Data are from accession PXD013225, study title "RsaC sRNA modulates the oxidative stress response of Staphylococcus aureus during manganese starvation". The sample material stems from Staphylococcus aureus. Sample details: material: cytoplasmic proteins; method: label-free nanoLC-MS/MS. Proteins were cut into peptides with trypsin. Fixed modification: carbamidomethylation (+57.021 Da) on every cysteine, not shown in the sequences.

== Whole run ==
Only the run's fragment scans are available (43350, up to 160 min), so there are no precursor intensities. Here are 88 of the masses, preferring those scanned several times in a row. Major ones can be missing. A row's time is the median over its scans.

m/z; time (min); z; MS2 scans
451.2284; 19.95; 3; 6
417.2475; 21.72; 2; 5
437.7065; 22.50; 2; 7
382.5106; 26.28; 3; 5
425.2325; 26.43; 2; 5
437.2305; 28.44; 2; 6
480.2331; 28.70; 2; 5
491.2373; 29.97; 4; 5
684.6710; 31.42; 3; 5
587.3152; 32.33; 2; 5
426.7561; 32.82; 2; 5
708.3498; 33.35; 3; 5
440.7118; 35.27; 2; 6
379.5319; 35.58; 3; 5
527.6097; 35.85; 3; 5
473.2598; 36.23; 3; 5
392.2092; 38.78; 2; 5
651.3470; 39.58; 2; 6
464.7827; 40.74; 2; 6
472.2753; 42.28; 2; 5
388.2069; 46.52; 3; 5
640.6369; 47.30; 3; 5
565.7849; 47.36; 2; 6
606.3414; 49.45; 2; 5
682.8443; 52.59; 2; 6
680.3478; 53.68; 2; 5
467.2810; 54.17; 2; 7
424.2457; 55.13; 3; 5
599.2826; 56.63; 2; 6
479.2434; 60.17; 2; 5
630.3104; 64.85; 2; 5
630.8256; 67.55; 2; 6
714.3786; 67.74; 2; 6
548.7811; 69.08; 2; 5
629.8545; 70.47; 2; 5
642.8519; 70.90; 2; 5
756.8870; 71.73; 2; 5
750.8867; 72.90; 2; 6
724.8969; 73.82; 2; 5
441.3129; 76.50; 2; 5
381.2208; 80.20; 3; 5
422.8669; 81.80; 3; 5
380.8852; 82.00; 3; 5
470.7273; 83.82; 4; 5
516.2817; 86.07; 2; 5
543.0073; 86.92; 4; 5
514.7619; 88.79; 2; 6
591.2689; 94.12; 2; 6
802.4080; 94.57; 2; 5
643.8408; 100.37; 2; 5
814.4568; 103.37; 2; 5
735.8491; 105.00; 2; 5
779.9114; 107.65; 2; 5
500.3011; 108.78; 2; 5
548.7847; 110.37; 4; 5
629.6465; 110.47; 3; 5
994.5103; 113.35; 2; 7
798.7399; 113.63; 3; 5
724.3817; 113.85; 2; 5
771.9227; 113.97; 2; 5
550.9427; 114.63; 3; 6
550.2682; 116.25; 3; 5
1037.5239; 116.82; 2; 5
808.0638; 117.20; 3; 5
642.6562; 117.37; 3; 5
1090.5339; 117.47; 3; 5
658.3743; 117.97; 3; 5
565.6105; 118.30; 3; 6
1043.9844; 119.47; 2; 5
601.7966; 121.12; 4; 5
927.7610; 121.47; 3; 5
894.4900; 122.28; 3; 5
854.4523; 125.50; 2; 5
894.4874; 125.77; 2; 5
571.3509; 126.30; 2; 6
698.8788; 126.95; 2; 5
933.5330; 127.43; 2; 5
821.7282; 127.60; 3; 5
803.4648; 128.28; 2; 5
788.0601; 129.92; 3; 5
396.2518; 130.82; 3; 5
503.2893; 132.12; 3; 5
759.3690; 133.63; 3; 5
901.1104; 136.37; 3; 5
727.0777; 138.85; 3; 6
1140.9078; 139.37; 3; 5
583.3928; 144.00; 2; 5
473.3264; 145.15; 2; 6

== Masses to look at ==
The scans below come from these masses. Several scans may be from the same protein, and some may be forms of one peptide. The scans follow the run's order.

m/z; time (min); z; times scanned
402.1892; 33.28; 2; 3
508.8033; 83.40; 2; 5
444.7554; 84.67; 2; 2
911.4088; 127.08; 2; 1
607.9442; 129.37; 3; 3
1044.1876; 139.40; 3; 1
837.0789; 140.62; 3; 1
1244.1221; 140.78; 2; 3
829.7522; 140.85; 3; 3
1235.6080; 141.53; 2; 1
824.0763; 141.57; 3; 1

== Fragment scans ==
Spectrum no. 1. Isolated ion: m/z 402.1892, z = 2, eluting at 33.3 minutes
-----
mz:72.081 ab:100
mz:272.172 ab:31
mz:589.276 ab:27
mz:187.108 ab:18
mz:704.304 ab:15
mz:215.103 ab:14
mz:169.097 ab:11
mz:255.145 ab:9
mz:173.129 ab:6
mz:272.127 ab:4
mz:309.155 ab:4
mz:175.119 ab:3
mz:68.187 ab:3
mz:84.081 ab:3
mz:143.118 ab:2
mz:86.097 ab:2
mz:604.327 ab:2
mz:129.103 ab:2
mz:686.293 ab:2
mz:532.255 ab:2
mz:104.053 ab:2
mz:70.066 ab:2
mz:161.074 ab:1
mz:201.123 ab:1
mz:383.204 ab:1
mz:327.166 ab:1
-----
Assignments:
y1 175.119
y2 272.172
y4 532.255
y5 589.276
y6 704.304
b2 215.103
b3 272.127
y2-NH3 255.145
y3-H2O 383.204
y6-H2O 686.293
a2 187.108
immonium P 70.066
immonium V 72.081
immonium M 104.053
Call: VDGMEPR
How sure: 99%
Source protein: Elongation factor G (fusA, P68790)

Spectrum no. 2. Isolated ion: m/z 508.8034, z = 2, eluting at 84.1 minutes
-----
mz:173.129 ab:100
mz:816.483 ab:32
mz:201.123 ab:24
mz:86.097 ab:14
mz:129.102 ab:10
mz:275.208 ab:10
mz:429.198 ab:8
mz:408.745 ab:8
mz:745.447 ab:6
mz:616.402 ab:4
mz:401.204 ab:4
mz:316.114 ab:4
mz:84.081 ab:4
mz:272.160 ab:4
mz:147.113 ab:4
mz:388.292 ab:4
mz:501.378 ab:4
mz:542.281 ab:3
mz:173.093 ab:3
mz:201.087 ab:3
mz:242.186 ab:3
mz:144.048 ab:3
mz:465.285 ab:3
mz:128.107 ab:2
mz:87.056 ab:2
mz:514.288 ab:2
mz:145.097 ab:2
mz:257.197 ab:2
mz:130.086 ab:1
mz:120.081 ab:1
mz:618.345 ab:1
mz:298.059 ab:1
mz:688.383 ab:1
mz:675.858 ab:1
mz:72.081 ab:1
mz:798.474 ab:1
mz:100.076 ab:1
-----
Assignments:
y1 147.113
y2 275.208
y3 388.292
y4 501.378
y5 616.402
y6 745.447
y7 816.483
y7²⁺ 408.745
y8²⁺ 465.285
b2 201.123
b3 272.160
b4 401.204
y1-H2O 129.102
y1-NH3 130.086
y2-H2O 257.197
y7-H2O 798.474
a2 173.129
int. AE-CO 173.093
int. AE 201.087
int. IK 242.186
int. AED 316.114
int. IAED 429.198
immonium K-NH3 84.081
immonium L/I 86.097
Call: SIAEDIIKK
How sure: 99%
Source protein: Elongation factor G (fusA, P68790)

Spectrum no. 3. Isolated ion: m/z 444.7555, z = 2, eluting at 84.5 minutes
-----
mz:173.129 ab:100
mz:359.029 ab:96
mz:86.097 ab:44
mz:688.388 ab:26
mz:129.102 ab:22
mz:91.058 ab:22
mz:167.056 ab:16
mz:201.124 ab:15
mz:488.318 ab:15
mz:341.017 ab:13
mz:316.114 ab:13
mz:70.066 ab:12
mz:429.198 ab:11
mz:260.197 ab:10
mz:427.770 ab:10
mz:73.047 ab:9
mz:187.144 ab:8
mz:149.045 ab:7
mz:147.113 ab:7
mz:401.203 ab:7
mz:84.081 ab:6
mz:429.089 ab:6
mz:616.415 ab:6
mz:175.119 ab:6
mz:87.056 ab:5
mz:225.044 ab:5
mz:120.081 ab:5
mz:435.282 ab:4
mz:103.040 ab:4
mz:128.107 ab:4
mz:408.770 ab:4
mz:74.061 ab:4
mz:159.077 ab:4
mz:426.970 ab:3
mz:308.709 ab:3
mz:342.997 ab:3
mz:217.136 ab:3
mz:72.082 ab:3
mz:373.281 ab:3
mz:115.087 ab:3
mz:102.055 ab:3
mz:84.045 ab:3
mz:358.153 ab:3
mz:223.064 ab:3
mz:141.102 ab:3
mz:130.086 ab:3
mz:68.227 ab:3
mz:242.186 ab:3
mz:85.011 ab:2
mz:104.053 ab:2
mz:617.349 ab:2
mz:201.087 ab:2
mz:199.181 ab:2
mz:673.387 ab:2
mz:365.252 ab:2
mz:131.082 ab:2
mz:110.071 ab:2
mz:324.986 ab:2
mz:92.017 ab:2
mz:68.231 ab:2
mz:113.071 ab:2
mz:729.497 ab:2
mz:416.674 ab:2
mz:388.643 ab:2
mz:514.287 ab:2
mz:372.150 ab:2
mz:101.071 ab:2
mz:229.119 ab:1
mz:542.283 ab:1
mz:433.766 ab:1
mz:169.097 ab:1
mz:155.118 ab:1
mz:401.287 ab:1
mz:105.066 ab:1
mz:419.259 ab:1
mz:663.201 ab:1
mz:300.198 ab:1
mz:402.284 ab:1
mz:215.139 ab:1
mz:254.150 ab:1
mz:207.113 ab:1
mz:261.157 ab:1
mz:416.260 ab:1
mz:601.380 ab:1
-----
Compared with scan 2, the neutral mass is about 128.10 Da lighter. Shared peaks include scan 2's b2, b4 and y1. Shifted by that mass: scan 2's y3 to 260.197 (y2 here), y4 to 373.281 (y3 here), y6 to 617.349 (y5 here), y7 to 688.388 (y6 here).
Assignments:
y1 147.113
y2 260.197
y3 373.281
y5 617.349
y6 688.388
b2 201.124
b4 401.203
y1-H2O 129.102
y1-NH3 130.086
y2-H2O 242.186
b3-H2O 254.150
a2 173.129
int. AED 316.114
int. IAED 429.198
immonium E-H2O 84.045
immonium K-NH3 84.081
immonium L/I 86.097
immonium E 102.055
Call: SIAEDIIK
How sure: 99%
Source protein: Elongation factor G (fusA, P68790)

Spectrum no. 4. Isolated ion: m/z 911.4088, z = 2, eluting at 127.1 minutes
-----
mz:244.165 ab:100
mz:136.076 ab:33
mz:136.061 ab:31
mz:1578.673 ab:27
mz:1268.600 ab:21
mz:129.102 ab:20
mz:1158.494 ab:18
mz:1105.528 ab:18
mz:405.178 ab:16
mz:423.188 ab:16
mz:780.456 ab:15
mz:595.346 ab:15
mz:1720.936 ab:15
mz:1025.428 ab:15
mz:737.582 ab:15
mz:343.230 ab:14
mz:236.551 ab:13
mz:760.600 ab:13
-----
Assignments:
y2 244.165
y3 343.230
y9 1105.528
y10 1268.600
b4 423.188
b13 1578.673
y1-H2O 129.102
b4-H2O 405.178
immonium Y 136.076
Call: GTYTMYFDHYAEVPK
How sure: 90%
Source protein: Elongation factor G (fusA, P68790)

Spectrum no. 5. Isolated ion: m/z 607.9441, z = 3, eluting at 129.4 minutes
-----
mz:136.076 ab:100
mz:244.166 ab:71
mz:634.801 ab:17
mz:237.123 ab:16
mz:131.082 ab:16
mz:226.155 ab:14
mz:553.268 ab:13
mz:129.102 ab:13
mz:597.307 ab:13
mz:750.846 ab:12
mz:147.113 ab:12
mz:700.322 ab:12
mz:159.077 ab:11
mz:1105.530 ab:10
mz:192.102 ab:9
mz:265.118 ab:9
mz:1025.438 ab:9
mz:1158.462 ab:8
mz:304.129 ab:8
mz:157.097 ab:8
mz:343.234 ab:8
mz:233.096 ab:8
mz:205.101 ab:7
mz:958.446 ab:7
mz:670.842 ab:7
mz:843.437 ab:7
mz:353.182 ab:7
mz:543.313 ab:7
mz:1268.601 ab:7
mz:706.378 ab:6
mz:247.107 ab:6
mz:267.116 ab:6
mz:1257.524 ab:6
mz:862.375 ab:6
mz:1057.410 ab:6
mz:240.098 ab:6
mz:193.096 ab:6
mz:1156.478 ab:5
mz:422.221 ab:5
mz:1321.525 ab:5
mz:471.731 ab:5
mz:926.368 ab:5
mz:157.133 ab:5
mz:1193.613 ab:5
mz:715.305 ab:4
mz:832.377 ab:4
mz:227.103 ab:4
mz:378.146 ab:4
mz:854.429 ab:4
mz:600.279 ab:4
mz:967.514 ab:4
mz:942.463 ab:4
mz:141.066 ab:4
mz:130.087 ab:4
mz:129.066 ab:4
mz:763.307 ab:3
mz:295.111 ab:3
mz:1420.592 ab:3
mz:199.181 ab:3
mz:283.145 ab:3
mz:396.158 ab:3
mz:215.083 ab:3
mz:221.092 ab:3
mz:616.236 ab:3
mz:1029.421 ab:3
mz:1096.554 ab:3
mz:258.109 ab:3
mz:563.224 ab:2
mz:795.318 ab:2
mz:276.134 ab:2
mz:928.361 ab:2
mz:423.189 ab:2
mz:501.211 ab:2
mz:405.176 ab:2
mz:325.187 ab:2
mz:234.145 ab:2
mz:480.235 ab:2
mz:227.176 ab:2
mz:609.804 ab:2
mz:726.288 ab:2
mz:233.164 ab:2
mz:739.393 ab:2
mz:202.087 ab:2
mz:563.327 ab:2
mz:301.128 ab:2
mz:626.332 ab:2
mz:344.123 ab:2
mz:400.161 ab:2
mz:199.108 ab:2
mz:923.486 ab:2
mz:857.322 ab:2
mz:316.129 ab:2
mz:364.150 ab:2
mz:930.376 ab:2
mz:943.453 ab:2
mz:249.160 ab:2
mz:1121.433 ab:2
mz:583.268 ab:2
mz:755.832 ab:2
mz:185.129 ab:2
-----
The same neutral mass as scan 4, at another charge, but 2 min later. Shared peaks include scan 4's b4, y2, y3, y9 and y10.
Assignments:
y1 147.113
y2 244.166
y3 343.234
y5 543.313
y6 706.378
y7 843.437
y7²⁺ 422.221
y9 1105.530
y9²⁺ 553.268
y10 1268.601
y10²⁺ 634.801
y11²⁺ 700.322
y12²⁺ 750.846
y13²⁺ 832.377
b2 159.077
b4 423.189
y1-H2O 129.102
y1-NH3 130.087
y2-H2O 226.155
b2-H2O 141.066
b3-H2O 304.129
b4-H2O 405.176
a2 131.082
int. TM-CO 205.101
int. TM 233.096
int. TY-CO 237.123
int. TY-H2O 247.107
int. TY 265.118
int. MY-CO 267.116
int. MY 295.111
int. HY 301.128
int. YAE 364.150
int. YTM-H2O 378.146
int. YTM 396.158
int. FDH 400.161
int. HYAE 501.211
int. YFDH 563.224
immonium Y 136.076
Call: GTYTMYFDHYAEVPK
How sure: 99%
Source protein: Elongation factor G (fusA, P68790)
Likely interfering peptide: EQLIFPEIDYDKVSK [z=3] - y2 234.145, b2 258.109, y7 854.429, y8 967.514, y9 1096.554, y10 1193.613

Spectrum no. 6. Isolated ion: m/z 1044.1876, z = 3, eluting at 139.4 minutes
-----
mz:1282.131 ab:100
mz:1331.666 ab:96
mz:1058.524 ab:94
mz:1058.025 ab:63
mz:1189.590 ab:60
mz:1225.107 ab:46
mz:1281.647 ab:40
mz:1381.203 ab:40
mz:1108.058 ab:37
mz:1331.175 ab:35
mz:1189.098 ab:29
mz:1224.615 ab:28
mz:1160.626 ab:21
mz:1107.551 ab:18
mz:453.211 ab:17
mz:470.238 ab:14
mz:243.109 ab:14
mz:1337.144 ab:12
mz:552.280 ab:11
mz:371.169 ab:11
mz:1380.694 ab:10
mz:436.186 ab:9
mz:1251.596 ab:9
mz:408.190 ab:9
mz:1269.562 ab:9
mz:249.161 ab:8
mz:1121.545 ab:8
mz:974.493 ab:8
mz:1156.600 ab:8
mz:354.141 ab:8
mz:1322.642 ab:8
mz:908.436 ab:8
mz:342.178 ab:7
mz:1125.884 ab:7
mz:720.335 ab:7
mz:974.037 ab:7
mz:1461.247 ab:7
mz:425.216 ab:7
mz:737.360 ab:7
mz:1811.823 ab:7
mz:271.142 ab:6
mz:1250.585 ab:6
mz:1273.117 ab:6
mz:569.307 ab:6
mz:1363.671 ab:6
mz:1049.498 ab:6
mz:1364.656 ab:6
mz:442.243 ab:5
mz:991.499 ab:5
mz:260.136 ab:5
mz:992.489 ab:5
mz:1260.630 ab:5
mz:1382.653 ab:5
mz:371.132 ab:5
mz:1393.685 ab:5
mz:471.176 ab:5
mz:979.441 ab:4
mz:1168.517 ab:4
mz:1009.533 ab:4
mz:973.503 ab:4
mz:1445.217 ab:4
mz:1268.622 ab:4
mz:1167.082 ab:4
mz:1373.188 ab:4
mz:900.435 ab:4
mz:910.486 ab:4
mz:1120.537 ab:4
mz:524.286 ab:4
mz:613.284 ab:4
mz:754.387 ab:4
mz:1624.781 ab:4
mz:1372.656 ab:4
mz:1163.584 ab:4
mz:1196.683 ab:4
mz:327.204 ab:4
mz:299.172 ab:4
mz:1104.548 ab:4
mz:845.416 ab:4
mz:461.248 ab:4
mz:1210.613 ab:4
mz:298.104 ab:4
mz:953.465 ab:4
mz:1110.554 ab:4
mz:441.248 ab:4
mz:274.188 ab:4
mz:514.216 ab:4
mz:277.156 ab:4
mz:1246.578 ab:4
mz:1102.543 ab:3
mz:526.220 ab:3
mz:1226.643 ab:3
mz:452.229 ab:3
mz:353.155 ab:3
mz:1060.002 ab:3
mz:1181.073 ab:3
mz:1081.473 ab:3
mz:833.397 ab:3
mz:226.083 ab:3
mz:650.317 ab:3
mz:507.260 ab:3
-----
Assignments:
y4 461.248
y19²⁺ 1058.025
y20²⁺ 1107.551
y21²⁺ 1189.098
y22²⁺ 1224.615
y23²⁺ 1281.647
y24²⁺ 1331.175
y25²⁺ 1380.694
b3 243.109
b4 371.169
b5 470.238
b6 569.307
b8 754.387
b12 1226.643
y10-NH3 1102.543
y13-NH3 1393.685
y19-NH3²⁺ 1049.498
y23-NH3²⁺ 1273.117
y24-NH3²⁺ 1322.642
b3-NH3 226.083
b4-H2O 353.155
b4-NH3 354.141
b5-H2O 452.229
b5-NH3 453.211
b6-NH3 552.280
b8-NH3 737.360
b9-NH3 900.435
a5 442.243
int. AQV 299.172
int. QVV 327.204
int. QVVN 441.248
y19²⁺ isotope 1058.524
y20²⁺ isotope 1108.058
y21²⁺ isotope 1189.590
y22²⁺ isotope 1225.107
y24²⁺ isotope 1331.666
Call: GNAQVVNAYVPLSEMFGYATSLRSNTQGR
How sure: 90%
Source protein: Elongation factor G (fusA, P68790)

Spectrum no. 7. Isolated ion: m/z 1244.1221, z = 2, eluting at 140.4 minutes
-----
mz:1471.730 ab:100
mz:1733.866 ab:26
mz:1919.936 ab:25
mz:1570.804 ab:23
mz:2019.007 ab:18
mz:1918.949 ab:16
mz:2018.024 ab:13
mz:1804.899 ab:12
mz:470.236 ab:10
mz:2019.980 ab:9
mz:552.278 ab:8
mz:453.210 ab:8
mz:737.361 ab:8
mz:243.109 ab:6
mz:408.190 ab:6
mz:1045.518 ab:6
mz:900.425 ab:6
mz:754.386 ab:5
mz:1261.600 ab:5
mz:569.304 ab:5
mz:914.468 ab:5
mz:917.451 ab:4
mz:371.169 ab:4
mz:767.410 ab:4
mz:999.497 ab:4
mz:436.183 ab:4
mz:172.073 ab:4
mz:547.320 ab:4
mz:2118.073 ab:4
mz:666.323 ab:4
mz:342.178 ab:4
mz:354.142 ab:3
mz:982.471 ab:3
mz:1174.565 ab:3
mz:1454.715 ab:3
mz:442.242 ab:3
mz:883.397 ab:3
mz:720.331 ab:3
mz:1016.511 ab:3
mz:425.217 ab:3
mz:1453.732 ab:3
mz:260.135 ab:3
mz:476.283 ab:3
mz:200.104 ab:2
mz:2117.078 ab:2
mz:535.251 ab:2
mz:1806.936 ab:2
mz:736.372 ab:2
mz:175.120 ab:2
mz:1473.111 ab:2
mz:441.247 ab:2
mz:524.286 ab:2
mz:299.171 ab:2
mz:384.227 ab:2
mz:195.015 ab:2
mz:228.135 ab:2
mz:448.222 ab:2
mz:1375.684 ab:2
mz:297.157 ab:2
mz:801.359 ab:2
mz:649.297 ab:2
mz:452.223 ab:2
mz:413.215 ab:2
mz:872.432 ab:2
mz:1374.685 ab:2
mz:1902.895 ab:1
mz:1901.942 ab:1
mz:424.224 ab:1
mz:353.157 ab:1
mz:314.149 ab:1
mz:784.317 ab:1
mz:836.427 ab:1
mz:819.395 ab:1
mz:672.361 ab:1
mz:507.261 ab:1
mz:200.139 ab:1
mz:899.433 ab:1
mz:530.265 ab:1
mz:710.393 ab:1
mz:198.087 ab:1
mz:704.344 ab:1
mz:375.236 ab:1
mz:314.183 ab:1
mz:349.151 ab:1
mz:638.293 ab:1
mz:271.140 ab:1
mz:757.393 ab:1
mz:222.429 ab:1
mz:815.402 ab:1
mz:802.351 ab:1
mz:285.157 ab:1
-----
Against scan 6, the neutral mass is about 643.31 Da lighter. Recurring here: that scan's b3, b4, b5, b6 and b8. Shifted by that mass, divided by the ion's charge: that scan's y19²⁺ to 736.372 (y13²⁺ here).
Assignments:
y1 175.120
y3 375.236
y4 476.283
y5 547.320
y6 710.393
y7 767.410
y8 914.468
y9 1045.518
y10 1174.565
y11 1261.600
y12 1374.685
y13 1471.730
y13²⁺ 736.372
y14 1570.804
y15 1733.866
y16 1804.899
y17 1918.949
y18 2018.024
y19 2117.078
b2 172.073
b3 243.109
b4 371.169
b5 470.236
b6 569.304
b8 754.386
b9 917.451
b10 1016.511
y13-H2O 1453.732
y13-NH3 1454.715
y17-NH3 1901.942
b4-H2O 353.157
b4-NH3 354.142
b5-H2O 452.223
b5-NH3 453.210
b6-NH3 552.278
b7-NH3 666.323
b8-NH3 737.361
b9-H2O 899.433
b9-NH3 900.425
b10-NH3 999.497
a5 442.242
int. AQ 200.104
int. QV-CO 200.139
int. QV 228.135
int. VNA 285.157
int. AQV 299.171
int. NAQ 314.149
int. NAY 349.151
int. VVNA 384.227
int. NAQV 413.215
int. QVVN 441.247
int. VNAY 448.222
y12 isotope 1375.684
y17 isotope 1919.936
y19 isotope 2118.073
Call: GNAQVVNAYVPLSEMFGYATSLR
How sure: 98%
Source protein: Elongation factor G (fusA, P68790)

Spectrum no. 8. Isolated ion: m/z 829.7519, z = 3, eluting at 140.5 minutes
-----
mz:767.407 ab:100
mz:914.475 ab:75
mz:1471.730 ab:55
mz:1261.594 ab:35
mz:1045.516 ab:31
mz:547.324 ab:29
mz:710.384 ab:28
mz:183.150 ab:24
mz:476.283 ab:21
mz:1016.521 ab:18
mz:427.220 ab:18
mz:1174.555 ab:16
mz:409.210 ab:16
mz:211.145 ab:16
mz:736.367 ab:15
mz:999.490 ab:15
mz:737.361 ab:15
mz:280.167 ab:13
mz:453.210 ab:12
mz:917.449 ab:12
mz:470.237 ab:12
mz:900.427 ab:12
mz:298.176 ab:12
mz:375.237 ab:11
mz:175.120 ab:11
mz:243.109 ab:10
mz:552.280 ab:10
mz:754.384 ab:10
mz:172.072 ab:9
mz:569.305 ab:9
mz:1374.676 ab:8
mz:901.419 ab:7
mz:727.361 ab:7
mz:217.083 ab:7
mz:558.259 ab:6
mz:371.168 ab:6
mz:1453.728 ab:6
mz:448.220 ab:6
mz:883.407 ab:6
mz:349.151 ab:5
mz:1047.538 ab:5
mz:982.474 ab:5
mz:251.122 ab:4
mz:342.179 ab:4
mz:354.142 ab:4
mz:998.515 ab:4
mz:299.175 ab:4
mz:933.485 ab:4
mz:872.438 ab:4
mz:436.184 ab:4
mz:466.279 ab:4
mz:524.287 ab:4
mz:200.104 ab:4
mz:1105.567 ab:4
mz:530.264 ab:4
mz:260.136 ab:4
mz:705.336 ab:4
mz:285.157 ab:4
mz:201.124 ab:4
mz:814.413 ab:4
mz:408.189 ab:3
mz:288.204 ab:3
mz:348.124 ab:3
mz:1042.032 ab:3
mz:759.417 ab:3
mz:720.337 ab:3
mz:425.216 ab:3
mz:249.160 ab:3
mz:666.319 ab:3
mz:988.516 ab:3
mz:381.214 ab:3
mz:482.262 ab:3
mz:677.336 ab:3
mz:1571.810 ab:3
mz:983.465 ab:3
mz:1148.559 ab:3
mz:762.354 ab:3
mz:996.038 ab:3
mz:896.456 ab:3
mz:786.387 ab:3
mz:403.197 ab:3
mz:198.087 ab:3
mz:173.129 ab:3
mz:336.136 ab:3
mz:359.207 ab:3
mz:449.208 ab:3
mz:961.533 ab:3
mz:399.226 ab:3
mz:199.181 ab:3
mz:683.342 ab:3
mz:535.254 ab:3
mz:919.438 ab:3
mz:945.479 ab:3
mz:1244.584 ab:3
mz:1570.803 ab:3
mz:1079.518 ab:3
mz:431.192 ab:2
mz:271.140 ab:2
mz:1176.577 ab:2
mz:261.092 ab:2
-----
Same neutral mass as scan 7, at another charge and at about the same time. Recurring here: scan 7's y8, y9, y10, y11, y12, y13, y13²⁺ and y14.
Assignments:
y1 175.120
y2 288.204
y3 375.237
y4 476.283
y5 547.324
y6 710.384
y7 767.407
y8 914.475
y9 1045.516
y10 1174.555
y11 1261.594
y12 1374.676
y13 1471.730
y13²⁺ 736.367
y14 1570.803
b2 172.072
b3 243.109
b4 371.168
b5 470.237
b6 569.305
b7 683.342
b8 754.384
b9 917.449
b10 1016.521
y13-H2O 1453.728
y13-H2O²⁺ 727.361
b4-NH3 354.142
b5-NH3 453.210
b6-NH3 552.280
b7-NH3 666.319
b8-NH3 737.361
b9-NH3 900.427
b10-H2O 998.515
b10-NH3 999.490
int. LS-CO 173.129
int. PL-CO 183.150
int. AQ 200.104
int. LS 201.124
int. PL 211.145
int. SE 217.083
int. EM 261.092
int. PLS-H2O 280.167
int. VNA 285.157
int. PLS 298.176
int. MFG 336.136
int. SEM 348.124
int. NAY 349.151
int. PLSE 427.220
int. VNAY 448.220
int. PLSEM 558.259
y14 isotope 1571.810
Call: GNAQVVNAYVPLSEMFGYATSLR
How sure: 99%
Source protein: Elongation factor G (fusA, P68790)

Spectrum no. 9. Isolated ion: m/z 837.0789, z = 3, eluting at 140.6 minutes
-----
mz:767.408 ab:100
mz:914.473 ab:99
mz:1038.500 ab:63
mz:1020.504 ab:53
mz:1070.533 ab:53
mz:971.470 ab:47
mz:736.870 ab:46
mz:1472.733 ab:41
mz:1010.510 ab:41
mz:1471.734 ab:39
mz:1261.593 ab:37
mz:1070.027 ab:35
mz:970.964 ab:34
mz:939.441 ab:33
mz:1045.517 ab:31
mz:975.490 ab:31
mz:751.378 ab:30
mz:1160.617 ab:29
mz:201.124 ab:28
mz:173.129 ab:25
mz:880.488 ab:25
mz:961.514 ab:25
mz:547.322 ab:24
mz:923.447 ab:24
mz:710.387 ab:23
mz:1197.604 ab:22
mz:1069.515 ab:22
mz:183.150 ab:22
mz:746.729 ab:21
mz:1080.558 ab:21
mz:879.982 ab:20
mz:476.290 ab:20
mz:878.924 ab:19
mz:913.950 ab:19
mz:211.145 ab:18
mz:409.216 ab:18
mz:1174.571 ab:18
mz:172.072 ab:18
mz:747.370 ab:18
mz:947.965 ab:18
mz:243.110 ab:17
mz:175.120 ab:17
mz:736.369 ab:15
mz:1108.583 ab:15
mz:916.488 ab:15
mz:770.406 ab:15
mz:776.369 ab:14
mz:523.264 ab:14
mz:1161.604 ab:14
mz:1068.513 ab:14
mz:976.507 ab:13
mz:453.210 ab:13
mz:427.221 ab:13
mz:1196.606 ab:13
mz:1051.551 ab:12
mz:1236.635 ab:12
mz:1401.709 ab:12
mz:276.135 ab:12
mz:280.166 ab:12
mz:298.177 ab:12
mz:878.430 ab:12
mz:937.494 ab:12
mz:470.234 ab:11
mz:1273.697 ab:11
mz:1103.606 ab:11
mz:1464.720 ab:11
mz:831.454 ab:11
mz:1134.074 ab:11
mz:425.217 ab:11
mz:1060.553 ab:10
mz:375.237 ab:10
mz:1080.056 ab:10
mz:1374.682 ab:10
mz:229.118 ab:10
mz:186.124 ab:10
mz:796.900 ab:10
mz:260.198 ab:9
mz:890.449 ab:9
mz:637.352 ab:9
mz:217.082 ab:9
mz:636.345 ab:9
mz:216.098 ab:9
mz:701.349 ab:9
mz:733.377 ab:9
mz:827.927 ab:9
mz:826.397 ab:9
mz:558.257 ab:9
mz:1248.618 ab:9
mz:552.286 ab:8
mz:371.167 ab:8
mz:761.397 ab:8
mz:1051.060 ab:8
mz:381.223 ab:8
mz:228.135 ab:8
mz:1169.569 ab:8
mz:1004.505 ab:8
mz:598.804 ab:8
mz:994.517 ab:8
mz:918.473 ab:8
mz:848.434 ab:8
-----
Assignments: none made
Call: none found

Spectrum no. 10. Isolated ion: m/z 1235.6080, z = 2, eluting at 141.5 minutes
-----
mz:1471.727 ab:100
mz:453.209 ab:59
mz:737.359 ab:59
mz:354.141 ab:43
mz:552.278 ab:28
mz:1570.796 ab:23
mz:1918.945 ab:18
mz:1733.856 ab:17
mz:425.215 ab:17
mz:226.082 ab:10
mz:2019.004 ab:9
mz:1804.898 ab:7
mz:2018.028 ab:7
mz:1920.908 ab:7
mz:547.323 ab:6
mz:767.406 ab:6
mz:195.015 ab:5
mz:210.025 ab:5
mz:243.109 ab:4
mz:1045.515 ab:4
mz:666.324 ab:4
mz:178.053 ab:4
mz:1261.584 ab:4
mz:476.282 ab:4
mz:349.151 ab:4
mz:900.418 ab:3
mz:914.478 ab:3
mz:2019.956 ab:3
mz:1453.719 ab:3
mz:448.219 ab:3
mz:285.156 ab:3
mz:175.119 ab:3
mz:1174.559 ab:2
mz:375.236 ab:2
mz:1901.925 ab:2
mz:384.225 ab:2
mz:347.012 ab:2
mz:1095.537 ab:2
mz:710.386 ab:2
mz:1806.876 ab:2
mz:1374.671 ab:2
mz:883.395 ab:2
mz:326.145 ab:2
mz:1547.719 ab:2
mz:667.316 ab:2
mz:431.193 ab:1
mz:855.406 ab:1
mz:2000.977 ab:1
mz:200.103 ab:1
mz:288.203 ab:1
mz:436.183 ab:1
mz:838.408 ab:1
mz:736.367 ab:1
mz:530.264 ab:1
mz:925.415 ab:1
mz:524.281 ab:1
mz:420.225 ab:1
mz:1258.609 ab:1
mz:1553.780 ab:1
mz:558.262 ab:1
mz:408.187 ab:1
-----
Compared with scan 7, the neutral mass is about 17.03 Da lighter. Recurring here: that scan's y11, y12, y13, y13²⁺, y14, y15, y16 and y17. Shifted by that mass: that scan's b3 to 226.082, b4 to 354.141, b5 to 453.209, b6 to 552.278, b8 to 737.359.
Assignments:
y1 175.119
y2 288.203
y3 375.236
y4 476.282
y5 547.323
y6 710.386
y7 767.406
y8 914.478
y9 1045.515
y10 1174.559
y11 1261.584
y12 1374.671
y13 1471.727
y13²⁺ 736.367
y14 1570.796
y15 1733.856
y16 1804.898
y17 1918.945
b3 226.082
b4 354.141
b5 453.209
b6 552.278
b7 666.324
b8 737.359
b9 900.418
y13-H2O 1453.719
y14-NH3 1553.780
y17-NH3 1901.925
y18-NH3 2000.977
b5-NH3 436.183
b9-NH3 883.395
a4 326.145
a5 425.215
a6 524.281
int. AQ 200.103
int. VNA 285.156
int. NAY 349.151
int. VVNA 384.225
int. VNAY 448.219
int. PLSEM 558.262
Call: GN[-17.0265]AQVVNAYVPLSEMFGYATSLR
How sure: 55%
Other candidates: GNAQ[-17.0265]VVNAYVPLSEMFGYATSLR (15%)
Source protein: Elongation factor G (fusA, P68790), if the peptide is right

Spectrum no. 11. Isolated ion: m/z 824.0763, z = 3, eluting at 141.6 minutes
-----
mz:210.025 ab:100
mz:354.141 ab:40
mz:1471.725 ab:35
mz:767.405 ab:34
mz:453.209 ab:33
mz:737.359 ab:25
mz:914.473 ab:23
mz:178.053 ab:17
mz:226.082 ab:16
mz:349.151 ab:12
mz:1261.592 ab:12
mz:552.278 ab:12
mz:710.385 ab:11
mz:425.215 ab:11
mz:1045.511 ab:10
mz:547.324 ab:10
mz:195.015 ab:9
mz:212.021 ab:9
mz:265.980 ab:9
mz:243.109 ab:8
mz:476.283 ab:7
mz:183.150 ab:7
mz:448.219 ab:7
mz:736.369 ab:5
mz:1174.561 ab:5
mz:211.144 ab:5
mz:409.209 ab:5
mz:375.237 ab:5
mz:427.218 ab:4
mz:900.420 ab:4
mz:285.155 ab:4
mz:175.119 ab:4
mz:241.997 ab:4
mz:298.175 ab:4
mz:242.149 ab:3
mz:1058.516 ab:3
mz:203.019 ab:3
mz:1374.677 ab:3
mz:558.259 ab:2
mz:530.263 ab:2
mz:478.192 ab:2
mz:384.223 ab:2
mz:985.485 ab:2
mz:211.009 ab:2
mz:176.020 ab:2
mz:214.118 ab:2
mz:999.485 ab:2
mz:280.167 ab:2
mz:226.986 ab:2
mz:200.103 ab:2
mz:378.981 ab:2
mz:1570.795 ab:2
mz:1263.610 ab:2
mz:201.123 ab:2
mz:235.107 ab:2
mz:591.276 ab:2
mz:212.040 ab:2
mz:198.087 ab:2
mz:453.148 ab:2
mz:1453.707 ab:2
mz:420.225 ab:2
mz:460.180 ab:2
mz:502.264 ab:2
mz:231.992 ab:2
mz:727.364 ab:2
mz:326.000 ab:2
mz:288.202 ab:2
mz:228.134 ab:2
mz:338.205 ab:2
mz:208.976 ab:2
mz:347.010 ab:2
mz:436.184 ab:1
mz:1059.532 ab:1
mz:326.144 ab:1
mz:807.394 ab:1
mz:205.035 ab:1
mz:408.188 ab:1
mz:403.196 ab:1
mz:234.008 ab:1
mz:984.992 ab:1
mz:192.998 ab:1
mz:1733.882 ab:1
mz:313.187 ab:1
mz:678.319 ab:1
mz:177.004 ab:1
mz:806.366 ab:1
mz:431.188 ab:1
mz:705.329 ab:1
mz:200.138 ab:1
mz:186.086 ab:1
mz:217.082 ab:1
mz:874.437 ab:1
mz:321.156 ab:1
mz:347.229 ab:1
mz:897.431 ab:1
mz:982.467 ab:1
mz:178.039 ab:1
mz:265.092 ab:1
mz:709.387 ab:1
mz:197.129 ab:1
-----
Relative to scan 7, this peptide measures about 17.02 Da lighter. The peaks in common include that scan's y8, y9, y10, y11, y12, y13, y13²⁺ and y14. Shifted by that mass: scan 7's b3 to 226.082, b4 to 354.141, b5 to 453.209, b6 to 552.278, b8 to 737.359.
Assignments:
y1 175.119
y2 288.202
y3 375.237
y4 476.283
y5 547.324
y6 710.385
y7 767.405
y8 914.473
y9 1045.511
y10 1174.561
y11 1261.592
y12 1374.677
y13 1471.725
y13²⁺ 736.369
y14 1570.795
b3 226.082
b4 354.141
b5 453.209
b6 552.278
b8 737.359
b9 900.420
b10 999.485
y13-H2O 1453.707
y13-H2O²⁺ 727.364
b5-NH3 436.184
b10-NH3 982.467
a3 198.087
a4 326.144
a5 425.215
int. PL-CO 183.150
int. NA 186.086
int. VP 197.129
int. AQ 200.103
int. QV-CO 200.138
int. LS 201.123
int. PL 211.144
int. VN 214.118
int. SE 217.082
int. QV 228.134
int. AY 235.107
int. PLS-H2O 280.167
int. VNA 285.155
int. PLS 298.175
int. VVN 313.187
int. NAY 349.151
int. VVNA 384.223
int. PLSE 427.218
int. VNAY 448.219
int. PLSEM 558.259
int. PLSEMF 705.329
Call: GN[-17.0265]AQVVNAYVPLSEMFGYATSLR
How sure: 65%
Other candidates: GNAQ[-17.0265]VVNAYVPLSEMFGYATSLR (10%)
Source protein: Elongation factor G (fusA, P68790), if the peptide is right

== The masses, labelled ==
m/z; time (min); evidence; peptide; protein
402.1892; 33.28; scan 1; VDGMEPR; fusA
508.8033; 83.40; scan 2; SIAEDIIKK; fusA
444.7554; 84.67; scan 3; SIAEDIIK; fusA
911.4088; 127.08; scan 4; GTYTMYFDHYAEVPK; fusA
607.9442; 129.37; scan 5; GTYTMYFDHYAEVPK; fusA
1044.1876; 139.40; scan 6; GNAQVVNAYVPLSEMFGYATSLRSNTQGR; fusA
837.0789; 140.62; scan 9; unknown; -
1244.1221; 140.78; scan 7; GNAQVVNAYVPLSEMFGYATSLR; fusA
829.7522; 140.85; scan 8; GNAQVVNAYVPLSEMFGYATSLR; fusA
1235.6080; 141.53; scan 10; GN[-17.0265]AQVVNAYVPLSEMFGYATSLR (uncertain); fusA, if the peptide is right
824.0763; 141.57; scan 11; GN[-17.0265]AQVVNAYVPLSEMFGYATSLR (uncertain); fusA, if the peptide is right

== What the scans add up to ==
- Scans 1, 2, 3, 4, 5, 6, 7 and 8: 6 peptides of Elongation factor G (fusA, P68790). These scans cover residues 630-689 of its 693 residues. Scans 10 and 11 may belong here too.